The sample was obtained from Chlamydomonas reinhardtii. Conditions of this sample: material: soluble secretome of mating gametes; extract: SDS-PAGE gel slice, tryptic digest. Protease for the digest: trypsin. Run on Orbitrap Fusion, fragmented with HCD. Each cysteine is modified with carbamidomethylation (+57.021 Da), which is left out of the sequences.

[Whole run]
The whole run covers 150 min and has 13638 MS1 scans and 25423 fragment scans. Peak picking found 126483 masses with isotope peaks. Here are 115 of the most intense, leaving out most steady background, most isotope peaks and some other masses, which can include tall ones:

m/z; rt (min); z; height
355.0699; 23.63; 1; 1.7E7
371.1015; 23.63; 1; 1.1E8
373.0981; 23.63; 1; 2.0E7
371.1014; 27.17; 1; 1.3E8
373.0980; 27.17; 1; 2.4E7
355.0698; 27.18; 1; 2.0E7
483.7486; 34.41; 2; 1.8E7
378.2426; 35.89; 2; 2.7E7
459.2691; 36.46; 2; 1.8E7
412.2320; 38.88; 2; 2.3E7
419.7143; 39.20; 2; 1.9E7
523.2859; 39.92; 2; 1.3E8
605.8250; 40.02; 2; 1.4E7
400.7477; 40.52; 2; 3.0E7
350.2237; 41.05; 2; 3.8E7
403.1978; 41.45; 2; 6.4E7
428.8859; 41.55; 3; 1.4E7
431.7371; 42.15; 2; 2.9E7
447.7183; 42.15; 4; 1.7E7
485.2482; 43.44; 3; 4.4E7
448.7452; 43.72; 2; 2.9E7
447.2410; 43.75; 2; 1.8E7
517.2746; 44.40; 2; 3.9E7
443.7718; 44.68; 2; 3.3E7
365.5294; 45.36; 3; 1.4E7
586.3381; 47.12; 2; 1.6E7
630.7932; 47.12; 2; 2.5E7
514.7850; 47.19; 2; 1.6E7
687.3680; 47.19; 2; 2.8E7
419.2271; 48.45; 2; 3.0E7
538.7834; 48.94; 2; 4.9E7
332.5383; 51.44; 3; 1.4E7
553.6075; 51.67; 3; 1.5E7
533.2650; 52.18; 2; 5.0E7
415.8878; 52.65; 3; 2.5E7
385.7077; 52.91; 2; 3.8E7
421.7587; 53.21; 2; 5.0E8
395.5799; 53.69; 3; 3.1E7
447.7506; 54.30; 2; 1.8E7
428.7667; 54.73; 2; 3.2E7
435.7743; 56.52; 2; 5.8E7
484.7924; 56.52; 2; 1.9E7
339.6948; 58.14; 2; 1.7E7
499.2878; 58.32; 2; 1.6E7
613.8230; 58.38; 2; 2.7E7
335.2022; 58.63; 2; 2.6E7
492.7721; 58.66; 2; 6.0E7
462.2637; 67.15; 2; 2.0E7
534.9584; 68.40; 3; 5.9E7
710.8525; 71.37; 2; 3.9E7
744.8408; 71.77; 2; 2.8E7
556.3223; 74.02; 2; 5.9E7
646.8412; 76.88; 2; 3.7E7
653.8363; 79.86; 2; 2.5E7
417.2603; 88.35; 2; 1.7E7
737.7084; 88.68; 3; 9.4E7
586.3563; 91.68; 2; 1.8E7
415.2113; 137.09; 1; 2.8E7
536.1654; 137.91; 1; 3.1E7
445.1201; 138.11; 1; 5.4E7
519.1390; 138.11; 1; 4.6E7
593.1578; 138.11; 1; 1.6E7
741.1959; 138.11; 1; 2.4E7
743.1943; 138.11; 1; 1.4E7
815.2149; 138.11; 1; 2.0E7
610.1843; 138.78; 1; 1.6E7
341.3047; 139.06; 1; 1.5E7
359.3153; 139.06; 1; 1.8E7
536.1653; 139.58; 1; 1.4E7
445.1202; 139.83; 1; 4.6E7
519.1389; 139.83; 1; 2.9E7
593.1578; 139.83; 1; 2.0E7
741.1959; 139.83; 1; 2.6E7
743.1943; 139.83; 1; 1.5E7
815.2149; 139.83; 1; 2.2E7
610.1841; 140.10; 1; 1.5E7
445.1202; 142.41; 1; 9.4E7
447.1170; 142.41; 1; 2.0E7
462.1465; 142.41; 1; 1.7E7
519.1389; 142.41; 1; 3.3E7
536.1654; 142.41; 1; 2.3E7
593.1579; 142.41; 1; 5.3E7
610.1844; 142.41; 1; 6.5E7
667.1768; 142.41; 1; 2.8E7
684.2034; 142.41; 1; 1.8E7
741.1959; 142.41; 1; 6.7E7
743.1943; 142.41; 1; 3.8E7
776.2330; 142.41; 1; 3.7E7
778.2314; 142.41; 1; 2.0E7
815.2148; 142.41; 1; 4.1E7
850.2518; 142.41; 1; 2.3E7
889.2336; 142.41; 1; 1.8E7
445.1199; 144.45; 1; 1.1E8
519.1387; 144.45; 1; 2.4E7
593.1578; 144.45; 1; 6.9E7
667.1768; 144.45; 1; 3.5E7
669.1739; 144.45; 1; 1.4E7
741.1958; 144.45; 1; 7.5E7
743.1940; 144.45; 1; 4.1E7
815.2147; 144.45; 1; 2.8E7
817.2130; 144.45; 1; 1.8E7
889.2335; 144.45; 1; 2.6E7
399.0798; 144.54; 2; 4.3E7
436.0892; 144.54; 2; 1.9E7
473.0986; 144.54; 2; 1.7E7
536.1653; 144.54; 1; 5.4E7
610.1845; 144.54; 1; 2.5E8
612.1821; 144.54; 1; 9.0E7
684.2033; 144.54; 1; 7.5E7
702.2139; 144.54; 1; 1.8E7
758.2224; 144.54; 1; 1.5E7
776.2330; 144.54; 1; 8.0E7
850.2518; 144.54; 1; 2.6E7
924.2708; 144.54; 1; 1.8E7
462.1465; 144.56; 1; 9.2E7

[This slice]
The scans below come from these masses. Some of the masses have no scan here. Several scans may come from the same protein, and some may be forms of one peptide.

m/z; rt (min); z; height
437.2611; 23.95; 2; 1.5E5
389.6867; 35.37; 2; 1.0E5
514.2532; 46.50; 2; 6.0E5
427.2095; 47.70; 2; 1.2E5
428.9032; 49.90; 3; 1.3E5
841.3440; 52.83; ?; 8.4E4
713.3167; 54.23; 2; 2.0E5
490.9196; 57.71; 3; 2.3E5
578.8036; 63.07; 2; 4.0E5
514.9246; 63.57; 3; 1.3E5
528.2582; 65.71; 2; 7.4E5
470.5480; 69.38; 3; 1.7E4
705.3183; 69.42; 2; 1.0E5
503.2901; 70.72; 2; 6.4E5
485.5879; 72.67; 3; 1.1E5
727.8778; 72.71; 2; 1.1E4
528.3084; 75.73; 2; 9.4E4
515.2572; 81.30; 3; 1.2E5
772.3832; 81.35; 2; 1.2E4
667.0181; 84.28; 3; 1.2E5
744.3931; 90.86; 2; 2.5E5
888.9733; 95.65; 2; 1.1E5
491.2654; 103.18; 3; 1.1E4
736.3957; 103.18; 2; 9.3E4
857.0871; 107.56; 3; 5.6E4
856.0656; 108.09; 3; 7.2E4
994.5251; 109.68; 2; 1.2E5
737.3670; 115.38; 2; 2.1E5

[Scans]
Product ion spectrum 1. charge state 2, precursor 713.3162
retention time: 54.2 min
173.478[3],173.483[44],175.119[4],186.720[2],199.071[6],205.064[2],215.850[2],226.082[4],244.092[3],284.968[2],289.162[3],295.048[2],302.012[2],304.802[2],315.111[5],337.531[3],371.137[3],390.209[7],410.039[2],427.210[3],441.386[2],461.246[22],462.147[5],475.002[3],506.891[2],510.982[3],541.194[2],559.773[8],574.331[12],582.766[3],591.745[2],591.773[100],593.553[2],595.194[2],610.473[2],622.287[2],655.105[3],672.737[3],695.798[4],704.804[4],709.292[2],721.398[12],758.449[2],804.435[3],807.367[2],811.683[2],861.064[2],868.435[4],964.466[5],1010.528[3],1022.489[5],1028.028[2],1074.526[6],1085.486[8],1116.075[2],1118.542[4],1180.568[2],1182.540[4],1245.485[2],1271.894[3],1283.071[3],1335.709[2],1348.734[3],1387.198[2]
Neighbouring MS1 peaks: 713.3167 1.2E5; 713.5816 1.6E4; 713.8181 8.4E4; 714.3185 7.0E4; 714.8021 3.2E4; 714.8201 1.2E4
Fragment annotation: 175.119: y1 +R, 289.162: y2 +N, 390.209: y3 +T, 461.246: y4 +A, 574.331: y5 +I, 721.398: y6 +F, 868.435: y7 +M(+15.99), 1085.486: y9 +GC, 1182.540: y10 +P, 591.773: y10²⁺, 244.092: b2 +EN, 804.435: y7-CH4SO, 964.466: y8-CH4SO, 1118.542: y10-CH4SO, 559.773: y10-CH4SO²⁺, 582.766: y10-H2O²⁺, 226.082: b2-H2O, 704.804: precursor-NH3²⁺, 315.111: PGC internal, 462.147: PGCM(+15.99) internal
Possible identities:
#1 ENPGCM(+15.99)FIATNR (0.99)

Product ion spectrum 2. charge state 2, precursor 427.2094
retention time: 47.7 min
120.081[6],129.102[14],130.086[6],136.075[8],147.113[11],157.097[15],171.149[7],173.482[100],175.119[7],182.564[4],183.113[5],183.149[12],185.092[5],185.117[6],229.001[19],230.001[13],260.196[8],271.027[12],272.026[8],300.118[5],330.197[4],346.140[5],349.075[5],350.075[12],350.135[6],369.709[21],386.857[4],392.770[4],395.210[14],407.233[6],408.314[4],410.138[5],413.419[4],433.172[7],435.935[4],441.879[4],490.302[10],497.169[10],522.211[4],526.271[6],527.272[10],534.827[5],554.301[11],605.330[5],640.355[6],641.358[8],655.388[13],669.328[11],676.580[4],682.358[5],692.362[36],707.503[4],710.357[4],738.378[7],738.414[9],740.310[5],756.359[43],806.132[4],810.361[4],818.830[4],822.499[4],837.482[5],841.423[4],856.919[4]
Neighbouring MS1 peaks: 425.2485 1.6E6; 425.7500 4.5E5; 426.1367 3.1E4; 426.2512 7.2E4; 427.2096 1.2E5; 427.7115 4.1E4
Fragment annotation: 147.113: y1 +K, 260.196: y2 +L, 407.233: y3 +M(+15.99), 554.301: y4 +F, 669.328: y5 +D, 756.359: y6 +S, 185.092: b2 +PS, 300.118: b3 +D, 129.102: y1-H2O, 130.086: y1-NH3, 490.302: y4-CH4SO, 605.330: y5-CH4SO, 692.362: y6-CH4SO, 157.097: a2, 395.210: precursor-CH4SO²⁺, 350.135: SDF internal, 410.138: DFM(+15.99) internal, 497.169: SDFM(+15.99) internal, 120.081: imm(F)
Possible identities:
#1 PSDFM(+15.99)LK (0.99)

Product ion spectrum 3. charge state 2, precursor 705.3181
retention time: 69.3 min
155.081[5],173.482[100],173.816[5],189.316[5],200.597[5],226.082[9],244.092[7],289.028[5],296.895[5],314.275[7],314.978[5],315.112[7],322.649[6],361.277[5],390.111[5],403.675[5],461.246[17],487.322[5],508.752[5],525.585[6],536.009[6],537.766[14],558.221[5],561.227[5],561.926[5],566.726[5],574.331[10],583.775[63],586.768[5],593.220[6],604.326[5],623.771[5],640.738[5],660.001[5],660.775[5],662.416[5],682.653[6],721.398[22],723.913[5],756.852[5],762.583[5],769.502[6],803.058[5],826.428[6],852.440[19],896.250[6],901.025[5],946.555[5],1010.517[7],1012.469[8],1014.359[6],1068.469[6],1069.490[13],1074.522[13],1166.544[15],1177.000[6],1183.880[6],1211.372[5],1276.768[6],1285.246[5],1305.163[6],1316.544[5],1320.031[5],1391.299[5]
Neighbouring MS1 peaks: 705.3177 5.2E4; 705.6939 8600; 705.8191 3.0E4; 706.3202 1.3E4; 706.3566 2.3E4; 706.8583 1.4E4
Compared with scan 1, the neutral mass is about 16.00 Da lighter. The peaks in common include that scan's b2, y4, y5 and y6. Shifted by that mass, divided by the ion's charge: that scan's y7 to 852.440, y9 to 1069.490, y10 to 1166.544, y10²⁺ to 583.775.
Fragment annotation: 461.246: y4, 574.331: y5 +I, 721.398: y6 +F, 852.440: y7 +M, 1012.469: y8 +C, 1069.490: y9 +G, 1166.544: y10 +P, 583.775: y10²⁺, 244.092: b2 +EN, 226.082: b2-H2O, 315.112: PGC internal, 593.220: PGCMF internal
Possible identities:
#1 ENPGCMFIATNR (0.99)

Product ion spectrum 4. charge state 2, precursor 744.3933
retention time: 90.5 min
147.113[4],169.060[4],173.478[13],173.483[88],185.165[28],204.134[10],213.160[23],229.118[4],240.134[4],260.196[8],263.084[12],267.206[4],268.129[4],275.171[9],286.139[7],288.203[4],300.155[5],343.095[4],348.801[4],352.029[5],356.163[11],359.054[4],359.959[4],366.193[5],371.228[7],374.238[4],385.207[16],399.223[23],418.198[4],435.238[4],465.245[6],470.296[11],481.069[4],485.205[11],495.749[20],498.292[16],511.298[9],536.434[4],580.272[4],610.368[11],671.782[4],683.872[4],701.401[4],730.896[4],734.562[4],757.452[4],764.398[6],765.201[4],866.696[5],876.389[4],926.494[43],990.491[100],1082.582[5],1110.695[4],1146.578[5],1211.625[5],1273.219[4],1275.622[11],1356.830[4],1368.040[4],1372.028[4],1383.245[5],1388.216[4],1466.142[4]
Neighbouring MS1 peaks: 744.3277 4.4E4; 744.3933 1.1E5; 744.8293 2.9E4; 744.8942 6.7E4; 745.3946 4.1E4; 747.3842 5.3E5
Fragment annotation: 288.203: y2 +LR, 435.238: y3 +M(+15.99), 764.398: y6 +TLD, 990.491: y8 +PE, 495.749: y8²⁺, 1146.578: y10 +GV, 1275.622: y11 +E, 213.160: b2 +VI, 399.223: b4 +EG, 498.292: b5 +V, 926.494: y8-CH4SO, 1082.582: y10-CH4SO, 1211.625: y11-CH4SO, 185.165: a2, 371.228: a4, 470.296: a5, 268.129: EGV-H2O internal, 286.139: EGV internal, 300.155: IEG internal
Possible identities:
#1 VIEGVPETLDM(+15.99)LR (0.99)

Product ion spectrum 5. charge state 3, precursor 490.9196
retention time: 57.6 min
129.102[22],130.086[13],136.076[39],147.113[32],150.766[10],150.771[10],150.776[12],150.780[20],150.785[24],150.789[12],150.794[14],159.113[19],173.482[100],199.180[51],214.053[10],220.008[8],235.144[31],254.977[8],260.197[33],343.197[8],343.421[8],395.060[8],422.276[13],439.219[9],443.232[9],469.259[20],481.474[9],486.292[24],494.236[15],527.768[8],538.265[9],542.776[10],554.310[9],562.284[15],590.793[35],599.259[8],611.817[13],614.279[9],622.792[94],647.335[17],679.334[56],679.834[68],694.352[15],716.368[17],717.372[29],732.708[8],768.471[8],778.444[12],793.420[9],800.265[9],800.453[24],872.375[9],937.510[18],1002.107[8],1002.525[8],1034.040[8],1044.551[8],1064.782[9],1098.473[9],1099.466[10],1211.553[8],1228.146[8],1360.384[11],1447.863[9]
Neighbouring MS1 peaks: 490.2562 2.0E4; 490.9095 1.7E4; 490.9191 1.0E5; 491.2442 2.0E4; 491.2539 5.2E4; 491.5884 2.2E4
Fragment annotation: 147.113: y1 +K, 260.197: y2 +L, 486.292: y4 +PE, 800.453: y8, 937.510: y9 +H, 469.259: y9²⁺, 542.776: y10²⁺ +M(+15.99), 622.792: y11²⁺ +C, 679.334: y12²⁺ +L, 1211.553: b11, 129.102: y1-H2O, 130.086: y1-NH3, 590.793: y11-CH4SO²⁺, 614.279: y11-NH3²⁺, 647.335: y12-CH4SO²⁺, 199.180: a2, 679.834: y12²⁺ iso1
Possible identities:
#1 ILCM(+15.99)HGGLSPELK (0.98)

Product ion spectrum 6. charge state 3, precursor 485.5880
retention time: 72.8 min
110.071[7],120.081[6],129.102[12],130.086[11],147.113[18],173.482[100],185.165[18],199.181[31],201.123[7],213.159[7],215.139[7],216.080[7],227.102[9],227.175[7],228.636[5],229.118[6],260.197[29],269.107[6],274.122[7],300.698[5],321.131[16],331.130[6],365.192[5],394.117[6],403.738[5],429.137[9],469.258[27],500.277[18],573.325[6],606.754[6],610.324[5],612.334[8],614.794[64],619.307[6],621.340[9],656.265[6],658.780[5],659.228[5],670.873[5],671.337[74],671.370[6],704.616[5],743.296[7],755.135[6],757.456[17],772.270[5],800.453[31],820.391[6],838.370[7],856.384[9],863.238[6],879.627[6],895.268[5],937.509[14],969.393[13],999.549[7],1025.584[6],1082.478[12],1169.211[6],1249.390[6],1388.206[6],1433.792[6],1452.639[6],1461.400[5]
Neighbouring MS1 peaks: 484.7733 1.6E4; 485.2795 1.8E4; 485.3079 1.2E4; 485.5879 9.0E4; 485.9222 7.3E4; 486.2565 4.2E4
Compared with scan 5, the neutral mass is about 15.99 Da lighter. Shared peaks include scan 5's y1, y2, y8, y9 and y9²⁺. Moved by the same mass, divided by the ion's charge: that scan's y11²⁺ to 614.794, y12²⁺ to 671.337.
Fragment annotation: 147.113: y1 +K, 260.197: y2 +L, 573.325: y5 +SPE, 800.453: y8 +GGL, 937.509: y9 +H, 469.258: y9²⁺, 614.794: y11²⁺ +CM, 671.337: y12²⁺ +L, 227.175: b2 +IL, 129.102: y1-H2O, 130.086: y1-NH3, 199.181: a2, 365.192: HGGL internal, 429.137: CMH internal, 110.071: imm(H)
Possible identities:
#1 ILCMHGGLSPELK (0.99)

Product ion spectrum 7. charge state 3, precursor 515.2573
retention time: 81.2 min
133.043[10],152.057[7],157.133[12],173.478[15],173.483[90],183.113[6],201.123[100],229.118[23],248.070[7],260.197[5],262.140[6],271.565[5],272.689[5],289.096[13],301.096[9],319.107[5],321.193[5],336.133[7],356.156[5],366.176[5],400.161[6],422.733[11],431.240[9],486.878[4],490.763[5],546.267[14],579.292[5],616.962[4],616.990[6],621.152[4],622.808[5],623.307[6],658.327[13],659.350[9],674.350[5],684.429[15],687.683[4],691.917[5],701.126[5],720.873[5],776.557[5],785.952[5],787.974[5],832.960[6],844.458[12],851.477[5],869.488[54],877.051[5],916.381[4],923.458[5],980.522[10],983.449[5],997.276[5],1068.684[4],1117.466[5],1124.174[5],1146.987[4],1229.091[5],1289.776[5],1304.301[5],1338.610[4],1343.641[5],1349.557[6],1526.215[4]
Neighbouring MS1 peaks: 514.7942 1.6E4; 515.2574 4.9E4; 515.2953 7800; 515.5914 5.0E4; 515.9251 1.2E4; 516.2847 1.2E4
Fragment annotation: 431.240: y3 +HFK, 546.267: y4 +D, 659.350: y5 +I, 869.488: y7 +PL, 579.292: y9²⁺ +CQ, 622.808: y10²⁺ +S, 658.327: y11²⁺ +A, 229.118: b2 +DL, 851.477: y7-H2O, 980.522: y8-NH3, 490.763: y8-NH3²⁺, 201.123: a2, 301.096: ASC-H2O internal, 319.107: ASC internal, 366.176: IDH internal, 400.161: DHF internal, 133.043: imm(C(cam)), 623.307: y10²⁺ iso1
Possible identities:
#1 DLASCQPLIDHFK (0.99)

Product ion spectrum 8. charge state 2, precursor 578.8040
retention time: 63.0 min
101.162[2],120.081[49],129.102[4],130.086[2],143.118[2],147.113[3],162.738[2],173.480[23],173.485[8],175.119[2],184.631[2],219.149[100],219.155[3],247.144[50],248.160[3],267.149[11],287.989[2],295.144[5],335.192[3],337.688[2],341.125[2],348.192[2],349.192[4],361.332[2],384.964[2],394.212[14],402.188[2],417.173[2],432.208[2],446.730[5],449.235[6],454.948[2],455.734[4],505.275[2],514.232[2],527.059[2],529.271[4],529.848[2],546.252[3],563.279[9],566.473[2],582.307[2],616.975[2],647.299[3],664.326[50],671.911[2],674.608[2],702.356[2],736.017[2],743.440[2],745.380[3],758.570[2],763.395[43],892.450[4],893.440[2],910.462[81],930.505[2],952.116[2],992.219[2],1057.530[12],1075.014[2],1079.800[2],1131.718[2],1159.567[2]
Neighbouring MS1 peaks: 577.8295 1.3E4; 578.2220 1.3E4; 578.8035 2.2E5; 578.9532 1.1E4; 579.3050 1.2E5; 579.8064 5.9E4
Fragment annotation: 147.113: y1 +K, 248.160: y2 +T, 335.192: y3 +S, 449.235: y4 +N, 563.279: y5 +N, 664.326: y6 +T, 763.395: y7 +V, 910.462: y8 +F, 455.734: y8²⁺, 1057.530: y9 +F, 529.271: y9²⁺, 247.144: b2 +VF, 394.212: b3 +F, 129.102: y1-H2O, 130.086: y1-NH3, 432.208: y4-NH3, 546.252: y5-NH3, 647.299: y6-NH3, 745.380: y7-H2O, 892.450: y8-H2O, 893.440: y8-NH3, 446.730: y8-H2O²⁺, 219.149: a2, 267.149: FF-CO internal, 295.144: FF internal, 348.192: FVT internal, 417.173: TNNS internal, 120.081: imm(F)
Possible identities:
#1 VFFVTNNSTK (0.99)

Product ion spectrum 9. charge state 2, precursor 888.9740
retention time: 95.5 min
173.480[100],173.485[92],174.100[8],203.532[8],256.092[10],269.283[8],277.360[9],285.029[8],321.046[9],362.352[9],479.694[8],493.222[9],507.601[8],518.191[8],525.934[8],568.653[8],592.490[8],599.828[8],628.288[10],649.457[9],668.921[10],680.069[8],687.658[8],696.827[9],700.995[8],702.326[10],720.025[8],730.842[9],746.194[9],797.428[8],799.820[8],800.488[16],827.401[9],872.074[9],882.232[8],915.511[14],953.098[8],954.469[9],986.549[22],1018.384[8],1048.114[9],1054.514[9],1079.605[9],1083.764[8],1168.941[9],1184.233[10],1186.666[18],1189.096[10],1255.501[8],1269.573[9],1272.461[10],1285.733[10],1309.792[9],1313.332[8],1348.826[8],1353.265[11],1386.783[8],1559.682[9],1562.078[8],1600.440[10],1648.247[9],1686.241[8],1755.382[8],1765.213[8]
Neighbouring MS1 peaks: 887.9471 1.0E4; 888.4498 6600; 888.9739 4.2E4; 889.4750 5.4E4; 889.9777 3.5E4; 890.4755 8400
Fragment annotation: nothing assigned
Possible identities: no peptide assigned

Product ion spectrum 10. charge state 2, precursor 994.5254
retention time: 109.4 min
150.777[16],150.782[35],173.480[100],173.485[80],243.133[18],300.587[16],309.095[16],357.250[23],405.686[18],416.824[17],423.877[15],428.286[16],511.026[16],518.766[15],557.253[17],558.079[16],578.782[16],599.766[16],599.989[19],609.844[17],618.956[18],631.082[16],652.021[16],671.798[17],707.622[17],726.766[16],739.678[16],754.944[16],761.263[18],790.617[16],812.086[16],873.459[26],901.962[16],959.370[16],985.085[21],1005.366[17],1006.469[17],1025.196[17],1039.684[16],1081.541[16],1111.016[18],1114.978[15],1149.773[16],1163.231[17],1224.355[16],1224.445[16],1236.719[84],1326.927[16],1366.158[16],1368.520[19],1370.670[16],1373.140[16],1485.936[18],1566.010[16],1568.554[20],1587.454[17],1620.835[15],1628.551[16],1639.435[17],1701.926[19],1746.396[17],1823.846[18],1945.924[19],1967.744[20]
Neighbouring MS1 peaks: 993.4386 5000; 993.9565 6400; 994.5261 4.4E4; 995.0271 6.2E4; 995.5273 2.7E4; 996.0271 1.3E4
Fragment annotation: 357.250: y3 +PIK, 428.286: y4 +A, 1236.719: y11, 873.459: y15²⁺, 243.133: b2 +EI
Possible identities:
#1 EIFM(+15.99)SQPNLLELEAPIK (0.90)

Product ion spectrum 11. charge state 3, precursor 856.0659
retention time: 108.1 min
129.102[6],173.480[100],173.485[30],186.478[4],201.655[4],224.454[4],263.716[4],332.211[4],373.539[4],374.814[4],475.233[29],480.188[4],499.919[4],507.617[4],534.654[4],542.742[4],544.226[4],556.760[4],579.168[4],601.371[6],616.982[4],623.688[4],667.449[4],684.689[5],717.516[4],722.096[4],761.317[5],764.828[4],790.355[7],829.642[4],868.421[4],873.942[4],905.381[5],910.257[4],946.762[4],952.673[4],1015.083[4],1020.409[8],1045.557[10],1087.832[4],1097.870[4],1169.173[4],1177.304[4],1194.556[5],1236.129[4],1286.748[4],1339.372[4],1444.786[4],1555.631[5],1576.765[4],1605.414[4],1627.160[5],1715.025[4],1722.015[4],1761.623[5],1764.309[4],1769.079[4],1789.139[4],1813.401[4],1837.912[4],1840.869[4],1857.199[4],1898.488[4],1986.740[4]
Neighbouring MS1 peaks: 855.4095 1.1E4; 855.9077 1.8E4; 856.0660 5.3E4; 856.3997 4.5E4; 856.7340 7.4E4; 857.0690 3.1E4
Fragment annotation: 475.233: y4, 790.355: y6 +WE, 905.381: y7 +D, 1020.409: y8 +D, 761.317: y12²⁺, 601.371: b5, 1045.557: b9, 129.102: y1-H2O
Possible identities:
#1 KYPVISIEDPFEQDDWEPCAK (0.90)

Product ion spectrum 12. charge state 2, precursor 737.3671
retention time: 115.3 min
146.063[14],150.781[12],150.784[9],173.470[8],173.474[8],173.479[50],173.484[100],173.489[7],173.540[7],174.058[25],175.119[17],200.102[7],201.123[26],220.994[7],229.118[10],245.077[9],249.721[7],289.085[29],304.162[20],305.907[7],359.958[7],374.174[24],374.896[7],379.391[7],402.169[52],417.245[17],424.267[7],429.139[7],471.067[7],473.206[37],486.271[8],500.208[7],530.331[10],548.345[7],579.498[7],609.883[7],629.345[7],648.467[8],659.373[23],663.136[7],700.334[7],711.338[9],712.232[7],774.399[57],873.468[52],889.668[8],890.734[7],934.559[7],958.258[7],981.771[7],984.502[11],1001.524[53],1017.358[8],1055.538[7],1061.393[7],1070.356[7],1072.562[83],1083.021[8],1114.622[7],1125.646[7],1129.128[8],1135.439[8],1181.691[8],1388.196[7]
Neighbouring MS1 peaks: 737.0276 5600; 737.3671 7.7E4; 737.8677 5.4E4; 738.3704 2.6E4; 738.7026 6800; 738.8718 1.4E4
Fragment annotation: 175.119: y1 +R, 304.162: y2 +E, 417.245: y3 +I, 530.331: y4 +I, 659.373: y5 +E, 774.399: y6 +D, 873.468: y7 +V, 1001.524: y8 +Q, 1072.562: y9 +A, 174.058: b1 +(+42.01)-M, 289.085: b2 +D, 402.169: b3 +I, 473.206: b4 +A, 700.334: b6 +QV, 984.502: y8-NH3, 1055.538: y9-NH3, 146.063: a1, 374.174: a3, 200.102: AQ internal, 201.123: DI-CO internal, 229.118: DI internal, 245.077: DE internal
Possible identities:
#1 (+42.01)-MDIAQVDEIIER (0.99)

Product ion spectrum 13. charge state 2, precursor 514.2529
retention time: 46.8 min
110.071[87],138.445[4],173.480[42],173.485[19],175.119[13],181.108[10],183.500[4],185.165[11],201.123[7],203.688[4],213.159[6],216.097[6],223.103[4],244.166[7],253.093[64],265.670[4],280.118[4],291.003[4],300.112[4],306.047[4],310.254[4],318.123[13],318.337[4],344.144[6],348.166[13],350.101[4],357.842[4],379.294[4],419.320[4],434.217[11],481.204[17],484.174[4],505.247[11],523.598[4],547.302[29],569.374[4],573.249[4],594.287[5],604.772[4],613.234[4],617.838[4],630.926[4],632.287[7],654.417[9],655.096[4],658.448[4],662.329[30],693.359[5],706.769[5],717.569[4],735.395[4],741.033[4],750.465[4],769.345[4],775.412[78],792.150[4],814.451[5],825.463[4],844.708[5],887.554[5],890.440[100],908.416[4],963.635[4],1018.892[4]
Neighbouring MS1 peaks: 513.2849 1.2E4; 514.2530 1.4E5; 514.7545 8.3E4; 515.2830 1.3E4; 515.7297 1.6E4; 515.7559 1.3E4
Fragment annotation: 175.119: y1 +R, 434.217: y3 +VC, 547.302: y4 +L, 662.329: y5 +D, 775.412: y6 +L, 890.440: y7 +D, 253.093: b2 +HD, 481.204: b4 +LD, 594.287: b5 +L, 693.359: b6 +V, 318.123: y2-NH3, 348.166: b3-H2O, 505.247: precursor-H2O²⁺, 185.165: LV-CO internal, 213.159: LV internal, 344.144: DLD internal, 110.071: imm(H)
Possible identities:
#1 HDLDLVCR (0.99)

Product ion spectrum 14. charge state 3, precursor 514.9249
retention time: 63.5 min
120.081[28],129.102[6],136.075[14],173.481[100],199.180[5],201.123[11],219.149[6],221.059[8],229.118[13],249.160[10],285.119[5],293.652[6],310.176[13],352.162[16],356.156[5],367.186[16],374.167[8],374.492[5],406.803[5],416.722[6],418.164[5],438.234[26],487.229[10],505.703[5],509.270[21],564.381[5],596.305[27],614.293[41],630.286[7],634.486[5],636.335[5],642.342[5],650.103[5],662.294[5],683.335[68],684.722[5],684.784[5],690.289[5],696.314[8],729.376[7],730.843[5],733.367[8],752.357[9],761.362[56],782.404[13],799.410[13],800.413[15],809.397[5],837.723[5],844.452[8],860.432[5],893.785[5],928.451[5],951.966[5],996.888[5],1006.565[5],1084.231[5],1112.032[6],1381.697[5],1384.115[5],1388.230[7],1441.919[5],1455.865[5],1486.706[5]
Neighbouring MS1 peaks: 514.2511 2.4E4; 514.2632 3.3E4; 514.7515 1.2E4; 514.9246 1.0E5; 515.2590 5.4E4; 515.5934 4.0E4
Fragment annotation: 310.176: y2 +YK, 438.234: y4 +GA, 509.270: y5 +A, 596.305: y6 +S, 683.335: y7 +S, 782.404: y8 +V, 352.162: b3 +VDH, 614.293: b5 +YV, 761.362: b6 +F, 860.432: b7 +V, 129.102: y1-H2O, 733.367: a6, 120.081: imm(F), 136.075: imm(Y)
Possible identities:
#1 VDHYVFVSSAGAYK (0.99)

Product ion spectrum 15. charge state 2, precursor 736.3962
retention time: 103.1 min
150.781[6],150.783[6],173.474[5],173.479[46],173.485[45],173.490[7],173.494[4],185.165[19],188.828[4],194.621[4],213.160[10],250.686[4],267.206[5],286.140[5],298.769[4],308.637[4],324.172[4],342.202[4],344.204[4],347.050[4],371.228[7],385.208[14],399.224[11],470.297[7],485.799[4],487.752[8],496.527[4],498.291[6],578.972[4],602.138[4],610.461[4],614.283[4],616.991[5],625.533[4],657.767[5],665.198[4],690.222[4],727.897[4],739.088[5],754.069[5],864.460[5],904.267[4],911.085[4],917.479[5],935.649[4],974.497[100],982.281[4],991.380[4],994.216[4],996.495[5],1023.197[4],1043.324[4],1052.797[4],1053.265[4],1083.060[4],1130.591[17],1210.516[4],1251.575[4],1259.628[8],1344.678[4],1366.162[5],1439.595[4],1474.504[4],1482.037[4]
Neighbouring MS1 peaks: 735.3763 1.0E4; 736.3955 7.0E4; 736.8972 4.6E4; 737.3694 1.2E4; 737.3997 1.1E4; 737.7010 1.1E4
Relative to scan 4, this peptide measures about 15.99 Da lighter. Shared peaks include that scan's b2, b4 and b5. Shifted by that mass, divided by the ion's charge: scan 4's y8 to 974.497, y8²⁺ to 487.752, y10 to 1130.591, y11 to 1259.628.
Fragment annotation: 974.497: y8, 487.752: y8²⁺, 1130.591: y10 +GV, 1259.628: y11 +E, 213.160: b2 +VI, 342.202: b3 +E, 399.224: b4 +G, 498.291: b5 +V, 185.165: a2, 371.228: a4, 470.297: a5, 286.140: EGV internal
Possible identities:
#1 VIEGVPETLDMLR (0.90)

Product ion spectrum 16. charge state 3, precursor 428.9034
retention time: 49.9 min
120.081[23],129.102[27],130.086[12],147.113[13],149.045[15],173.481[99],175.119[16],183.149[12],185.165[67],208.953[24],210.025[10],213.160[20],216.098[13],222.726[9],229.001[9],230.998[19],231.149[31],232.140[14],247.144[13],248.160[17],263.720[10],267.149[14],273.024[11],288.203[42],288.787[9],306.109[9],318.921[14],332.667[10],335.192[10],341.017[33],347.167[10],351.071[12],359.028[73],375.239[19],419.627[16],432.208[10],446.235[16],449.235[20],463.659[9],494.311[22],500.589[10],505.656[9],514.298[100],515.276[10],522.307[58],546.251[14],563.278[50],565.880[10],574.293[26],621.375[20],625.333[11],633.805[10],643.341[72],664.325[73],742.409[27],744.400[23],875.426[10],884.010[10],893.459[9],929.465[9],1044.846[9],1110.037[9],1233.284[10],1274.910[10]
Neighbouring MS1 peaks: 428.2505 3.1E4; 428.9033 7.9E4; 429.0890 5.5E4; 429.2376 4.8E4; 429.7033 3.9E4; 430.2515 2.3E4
Compared with scan 8, this peptide measures about 128.09 Da heavier. The peaks in common include scan 8's y1, y2, y3, y4, y5 and y6. Shifted by that mass: that scan's b2 to 375.239 (b3 here), b3 to 522.307 (b4 here).
Fragment annotation: 147.113: y1 +K, 248.160: y2 +T, 335.192: y3 +S, 449.235: y4 +N, 563.278: y5 +N, 664.325: y6 +T, 332.667: y6²⁺, 375.239: b3 +KVF, 522.307: b4 +F, 621.375: b5 +V, 129.102: y1-H2O, 130.086: y1-NH3, 432.208: y4-NH3, 546.251: y5-NH3, 494.311: a4, 120.081: imm(F)
Possible identities:
#1 KVFFVTNNSTK (0.99)

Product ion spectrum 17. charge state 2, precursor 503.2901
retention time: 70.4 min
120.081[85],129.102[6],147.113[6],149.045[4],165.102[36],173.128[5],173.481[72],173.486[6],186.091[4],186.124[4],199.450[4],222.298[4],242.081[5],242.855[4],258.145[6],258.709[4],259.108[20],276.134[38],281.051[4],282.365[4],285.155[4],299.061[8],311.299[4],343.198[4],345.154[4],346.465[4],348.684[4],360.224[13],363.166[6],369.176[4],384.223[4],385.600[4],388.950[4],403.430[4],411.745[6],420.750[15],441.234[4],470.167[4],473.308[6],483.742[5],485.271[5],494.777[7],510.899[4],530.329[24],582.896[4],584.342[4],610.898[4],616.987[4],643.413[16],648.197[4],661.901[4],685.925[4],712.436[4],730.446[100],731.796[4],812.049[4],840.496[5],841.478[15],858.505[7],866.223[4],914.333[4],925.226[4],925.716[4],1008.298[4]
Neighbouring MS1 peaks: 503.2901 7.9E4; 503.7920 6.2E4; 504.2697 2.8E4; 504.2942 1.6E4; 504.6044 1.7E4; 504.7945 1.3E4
Fragment annotation: 147.113: y1 +K, 360.224: y3 +NV, 473.308: y4 +L, 530.329: y5 +G, 643.413: y6 +L, 730.446: y7 +S, 858.505: y8 +Q, 276.134: b2 +FQ, 363.166: b3 +S, 129.102: y1-H2O, 343.198: y3-NH3, 712.436: y7-H2O, 840.496: y8-H2O, 841.478: y8-NH3, 420.750: y8-H2O²⁺, 259.108: b2-NH3, 345.154: b3-H2O, 494.777: precursor-NH3²⁺, 258.145: SLG internal, 285.155: GLN internal, 384.223: GLNV internal, 120.081: imm(F)
Possible identities:
#1 FQSLGLNVK (0.99)

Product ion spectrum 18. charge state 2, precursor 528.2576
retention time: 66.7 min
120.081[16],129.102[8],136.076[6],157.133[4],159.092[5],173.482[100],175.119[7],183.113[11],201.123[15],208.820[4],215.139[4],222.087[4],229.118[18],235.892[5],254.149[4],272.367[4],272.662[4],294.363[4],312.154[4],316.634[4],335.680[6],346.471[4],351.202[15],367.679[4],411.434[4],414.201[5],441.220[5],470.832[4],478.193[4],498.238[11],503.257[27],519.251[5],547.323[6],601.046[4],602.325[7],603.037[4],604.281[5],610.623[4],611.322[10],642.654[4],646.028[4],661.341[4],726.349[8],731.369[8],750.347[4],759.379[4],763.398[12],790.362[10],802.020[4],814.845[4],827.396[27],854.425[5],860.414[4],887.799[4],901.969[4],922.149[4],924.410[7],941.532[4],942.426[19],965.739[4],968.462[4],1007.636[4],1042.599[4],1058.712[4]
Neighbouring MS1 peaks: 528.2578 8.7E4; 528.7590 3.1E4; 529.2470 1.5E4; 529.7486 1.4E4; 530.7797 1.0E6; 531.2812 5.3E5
Fragment annotation: 351.202: y3 +FGK, 498.238: y4 +M(+15.99), 611.322: y5 +I, 726.349: y6 +D, 827.396: y7 +T, 414.201: y7²⁺, 942.426: y8 +D, 229.118: b2 +LD, 129.102: y1-H2O, 547.323: y5-CH4SO, 763.398: y7-CH4SO, 924.410: y8-H2O, 312.154: b3-H2O, 201.123: a2, 519.251: precursor-H2O²⁺, 120.081: imm(F)
Possible identities:
#1 LDTDIM(+15.99)FGK (0.99)

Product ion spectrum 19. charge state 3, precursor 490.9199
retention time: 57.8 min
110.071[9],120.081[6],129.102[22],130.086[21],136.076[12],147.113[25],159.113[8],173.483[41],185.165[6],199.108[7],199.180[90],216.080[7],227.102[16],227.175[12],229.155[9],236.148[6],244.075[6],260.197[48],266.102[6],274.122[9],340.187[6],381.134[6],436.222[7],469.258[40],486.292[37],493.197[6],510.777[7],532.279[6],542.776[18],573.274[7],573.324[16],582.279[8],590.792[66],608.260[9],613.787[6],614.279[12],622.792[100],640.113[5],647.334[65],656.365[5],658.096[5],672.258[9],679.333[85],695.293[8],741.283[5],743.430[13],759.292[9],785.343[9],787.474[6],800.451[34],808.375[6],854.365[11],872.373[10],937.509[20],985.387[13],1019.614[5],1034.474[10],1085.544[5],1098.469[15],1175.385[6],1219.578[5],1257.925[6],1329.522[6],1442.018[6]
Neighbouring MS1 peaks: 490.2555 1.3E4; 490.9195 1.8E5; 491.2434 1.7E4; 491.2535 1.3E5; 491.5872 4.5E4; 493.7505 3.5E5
The same precursor as scan 5 and at about the same time. Recurring here: scan 5's y2, y4, y8, y9, y9²⁺, y10²⁺, y11²⁺ and y12²⁺.
Fragment annotation: 147.113: y1 +K, 260.197: y2 +L, 486.292: y4 +PE, 573.324: y5 +S, 743.430: y7 +GL, 800.451: y8 +G, 937.509: y9 +H, 469.258: y9²⁺, 542.776: y10²⁺ +M(+15.99), 622.792: y11²⁺ +C, 679.333: y12²⁺ +L, 227.175: b2 +IL, 785.343: b7, 129.102: y1-H2O, 130.086: y1-NH3, 510.777: y10-CH4SO²⁺, 590.792: y11-CH4SO²⁺, 613.787: y11-H2O²⁺, 614.279: y11-NH3²⁺, 647.334: y12-CH4SO²⁺, 199.180: a2, 199.108: PE-CO internal, 227.102: PE internal, 274.122: LC internal, 340.187: PEL internal, 110.071: imm(H)
Possible identities:
#1 ILCM(+15.99)HGGLSPELK (0.99)

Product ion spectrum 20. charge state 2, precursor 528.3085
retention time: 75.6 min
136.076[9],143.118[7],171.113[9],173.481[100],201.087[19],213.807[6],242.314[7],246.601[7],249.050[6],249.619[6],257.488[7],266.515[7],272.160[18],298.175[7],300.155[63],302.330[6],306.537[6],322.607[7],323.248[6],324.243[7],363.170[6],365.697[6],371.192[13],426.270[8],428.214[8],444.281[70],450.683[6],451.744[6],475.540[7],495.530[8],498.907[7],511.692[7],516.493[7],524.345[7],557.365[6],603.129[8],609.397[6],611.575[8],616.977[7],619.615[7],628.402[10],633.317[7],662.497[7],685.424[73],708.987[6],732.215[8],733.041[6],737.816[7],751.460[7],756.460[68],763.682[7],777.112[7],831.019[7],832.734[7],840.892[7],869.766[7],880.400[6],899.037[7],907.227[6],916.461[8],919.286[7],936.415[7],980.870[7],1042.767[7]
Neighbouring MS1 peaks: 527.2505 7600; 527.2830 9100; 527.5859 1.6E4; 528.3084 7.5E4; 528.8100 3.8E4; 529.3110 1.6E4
Fragment annotation: 685.424: y6, 371.192: b3 +QLE
Possible identities:
#1 QLEEKPALK (0.60)

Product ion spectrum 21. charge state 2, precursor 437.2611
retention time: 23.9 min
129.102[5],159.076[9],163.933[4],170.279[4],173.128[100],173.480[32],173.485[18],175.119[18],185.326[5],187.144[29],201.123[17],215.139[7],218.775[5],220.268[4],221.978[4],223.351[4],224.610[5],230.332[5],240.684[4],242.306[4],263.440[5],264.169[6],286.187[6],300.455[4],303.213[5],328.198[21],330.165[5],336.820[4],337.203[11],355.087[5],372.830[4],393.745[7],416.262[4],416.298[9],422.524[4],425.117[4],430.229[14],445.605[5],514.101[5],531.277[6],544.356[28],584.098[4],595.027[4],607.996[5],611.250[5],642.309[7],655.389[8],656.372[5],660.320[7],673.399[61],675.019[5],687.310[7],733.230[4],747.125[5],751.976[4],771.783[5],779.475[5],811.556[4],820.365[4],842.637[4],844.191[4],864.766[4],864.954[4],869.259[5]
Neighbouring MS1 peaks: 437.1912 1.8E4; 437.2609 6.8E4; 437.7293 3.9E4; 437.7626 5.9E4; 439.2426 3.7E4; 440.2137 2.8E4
Fragment annotation: 175.119: y1 +R, 303.213: y2 +K, 416.298: y3 +I, 544.356: y4 +Q, 673.399: y5 +E, 337.203: y5²⁺, 393.745: y6²⁺ +L, 201.123: b2 +SL, 330.165: b3 +E, 286.187: y2-NH3, 264.169: y4-NH3²⁺, 655.389: y5-H2O, 656.372: y5-NH3, 328.198: y5-H2O²⁺, 173.128: a2
Possible identities:
#1 SLEQIKR (0.99)

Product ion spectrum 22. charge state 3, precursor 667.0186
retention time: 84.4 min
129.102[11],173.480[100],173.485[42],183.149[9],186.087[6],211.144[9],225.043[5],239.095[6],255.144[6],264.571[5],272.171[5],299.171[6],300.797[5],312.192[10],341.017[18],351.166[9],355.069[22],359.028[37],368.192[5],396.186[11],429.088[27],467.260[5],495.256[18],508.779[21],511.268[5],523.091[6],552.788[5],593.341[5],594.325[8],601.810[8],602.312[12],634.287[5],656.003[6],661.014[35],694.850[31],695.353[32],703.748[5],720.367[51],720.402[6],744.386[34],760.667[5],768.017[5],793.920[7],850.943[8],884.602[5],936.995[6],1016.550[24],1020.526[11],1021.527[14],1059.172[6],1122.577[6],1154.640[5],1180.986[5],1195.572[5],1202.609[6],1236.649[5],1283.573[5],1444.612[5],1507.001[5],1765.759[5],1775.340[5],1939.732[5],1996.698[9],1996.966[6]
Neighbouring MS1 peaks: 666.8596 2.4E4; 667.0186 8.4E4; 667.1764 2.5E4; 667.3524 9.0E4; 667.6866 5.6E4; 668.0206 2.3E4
Fragment annotation: 272.171: y2 +PR, 720.367: y6, 1016.550: y9 +PAK, 508.779: y9²⁺, 1202.609: y11 +AD, 601.810: y11²⁺, 694.850: y12²⁺ +W, 744.386: y13²⁺ +V, 793.920: y14²⁺ +V, 850.943: y15²⁺ +N, 186.087: b2 +QG, 299.171: b3 +L, 255.144: y2-NH3, 396.186: b4-NH3, 495.256: b5-NH3, 593.341: b6-H2O, 594.325: b6-NH3, 661.014: precursor-H2O³⁺, 695.353: y12²⁺ iso1
Possible identities:
#1 QGLNVVWADPAKPSTYPR (0.99)

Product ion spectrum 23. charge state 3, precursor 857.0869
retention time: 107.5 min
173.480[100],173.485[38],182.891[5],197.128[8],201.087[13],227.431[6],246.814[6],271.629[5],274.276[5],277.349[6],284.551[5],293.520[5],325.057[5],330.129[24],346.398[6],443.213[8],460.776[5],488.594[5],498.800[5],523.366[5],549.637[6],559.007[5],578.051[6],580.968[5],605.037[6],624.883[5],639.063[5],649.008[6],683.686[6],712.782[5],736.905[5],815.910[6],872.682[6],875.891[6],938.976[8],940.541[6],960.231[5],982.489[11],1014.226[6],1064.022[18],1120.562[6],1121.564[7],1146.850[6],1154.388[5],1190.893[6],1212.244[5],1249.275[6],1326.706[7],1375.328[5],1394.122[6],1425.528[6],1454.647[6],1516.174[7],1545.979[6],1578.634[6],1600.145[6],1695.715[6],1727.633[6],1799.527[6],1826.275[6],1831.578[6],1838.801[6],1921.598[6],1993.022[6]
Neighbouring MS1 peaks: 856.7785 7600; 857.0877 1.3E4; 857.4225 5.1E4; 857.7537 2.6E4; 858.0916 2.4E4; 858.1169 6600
Fragment annotation: 1326.706: y11, 938.976: y17²⁺, 982.489: y18²⁺ +S, 1064.022: y19²⁺ +Y, 1120.562: y20²⁺ +I, 201.087: b2 +AE, 330.129: b3 +E, 443.213: b4 +I
Possible identities:
#1 AEEIYSSSYAAAAYLESINFNKK (0.90)

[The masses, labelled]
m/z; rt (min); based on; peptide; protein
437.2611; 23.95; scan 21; SLEQIKR; Serine/threonine-protein phosphatase (Q9XGU3)
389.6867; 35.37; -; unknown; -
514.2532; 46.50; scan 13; HDLDLVCR; Serine/threonine-protein phosphatase (Q9XGU3)
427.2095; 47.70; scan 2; PSDFM(+15.99)LK; Pgp1
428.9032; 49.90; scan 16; KVFFVTNNSTK; Pgp1
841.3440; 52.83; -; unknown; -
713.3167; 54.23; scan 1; ENPGCM(+15.99)FIATNR; Pgp1
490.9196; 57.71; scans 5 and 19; ILCM(+15.99)HGGLSPELK; Serine/threonine-protein phosphatase (Q9XGU3)
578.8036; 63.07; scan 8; VFFVTNNSTK; Pgp1
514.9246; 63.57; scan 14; VDHYVFVSSAGAYK; NAD-dependent epimerase/dehydratase domain-containing protein (A8IIK4)
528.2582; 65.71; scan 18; LDTDIM(+15.99)FGK; Pgp1
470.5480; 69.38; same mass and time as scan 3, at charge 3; ENPGCMFIATNR; Pgp1
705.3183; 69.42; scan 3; ENPGCMFIATNR; Pgp1
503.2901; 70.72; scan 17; FQSLGLNVK; Pgp1
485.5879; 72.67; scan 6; ILCMHGGLSPELK; Serine/threonine-protein phosphatase (Q9XGU3)
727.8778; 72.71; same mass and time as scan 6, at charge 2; ILCMHGGLSPELK; Serine/threonine-protein phosphatase (Q9XGU3)
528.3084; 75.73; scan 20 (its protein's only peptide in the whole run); QLEEKPALK (uncertain); Reverse transcriptase domain-containing protein (A0A2K3DSQ6), if the peptide is right (rests on one peptide)
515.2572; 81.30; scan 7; DLASCQPLIDHFK; NAD-dependent epimerase/dehydratase domain-containing protein (A8IIK4)
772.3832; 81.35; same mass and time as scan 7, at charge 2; DLASCQPLIDHFK; NAD-dependent epimerase/dehydratase domain-containing protein (A8IIK4)
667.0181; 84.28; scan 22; QGLNVVWADPAKPSTYPR; NAD-dependent epimerase/dehydratase domain-containing protein (A8IIK4)
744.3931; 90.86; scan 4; VIEGVPETLDM(+15.99)LR; Pgp1
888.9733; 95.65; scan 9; unknown; -
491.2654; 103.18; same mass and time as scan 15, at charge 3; VIEGVPETLDMLR; Pgp1
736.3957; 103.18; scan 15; VIEGVPETLDMLR; Pgp1
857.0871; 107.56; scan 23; AEEIYSSSYAAAAYLESINFNKK; Pgp1
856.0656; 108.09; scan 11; KYPVISIEDPFEQDDWEPCAK; phosphopyruvate hydratase (A8JH98)
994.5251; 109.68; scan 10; EIFM(+15.99)SQPNLLELEAPIK; Serine/threonine-protein phosphatase (Q9XGU3)
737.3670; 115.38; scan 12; (+42.01)-MDIAQVDEIIER; Serine/threonine-protein phosphatase (Q9XGU3)

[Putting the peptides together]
- Scans 1, 2, 3, 4, 8, 15, 16, 17, 18 and 23: 8 peptides of phosphoglycolate phosphatase (Pgp1, Q948T5). These scans cover residues 63-75, 80-90, 99-130, 200-211, 247-253 and 273-281 of its 330 residues.
- Scans 5, 6, 10, 12, 13, 19 and 21: 5 peptides of Serine/threonine-protein phosphatase (CHLRE_06g292550v5, Q9XGU3). These scans cover residues 1-12, 41-57, 166-185 and 236-243 of its 304 residues.
- Scans 7, 14 and 22: 3 peptides of NAD-dependent epimerase/dehydratase domain-containing protein (CHLRE_10g440050v5, A8IIK4). These scans cover residues 87-104, 117-129 and 132-145 of its 439 residues.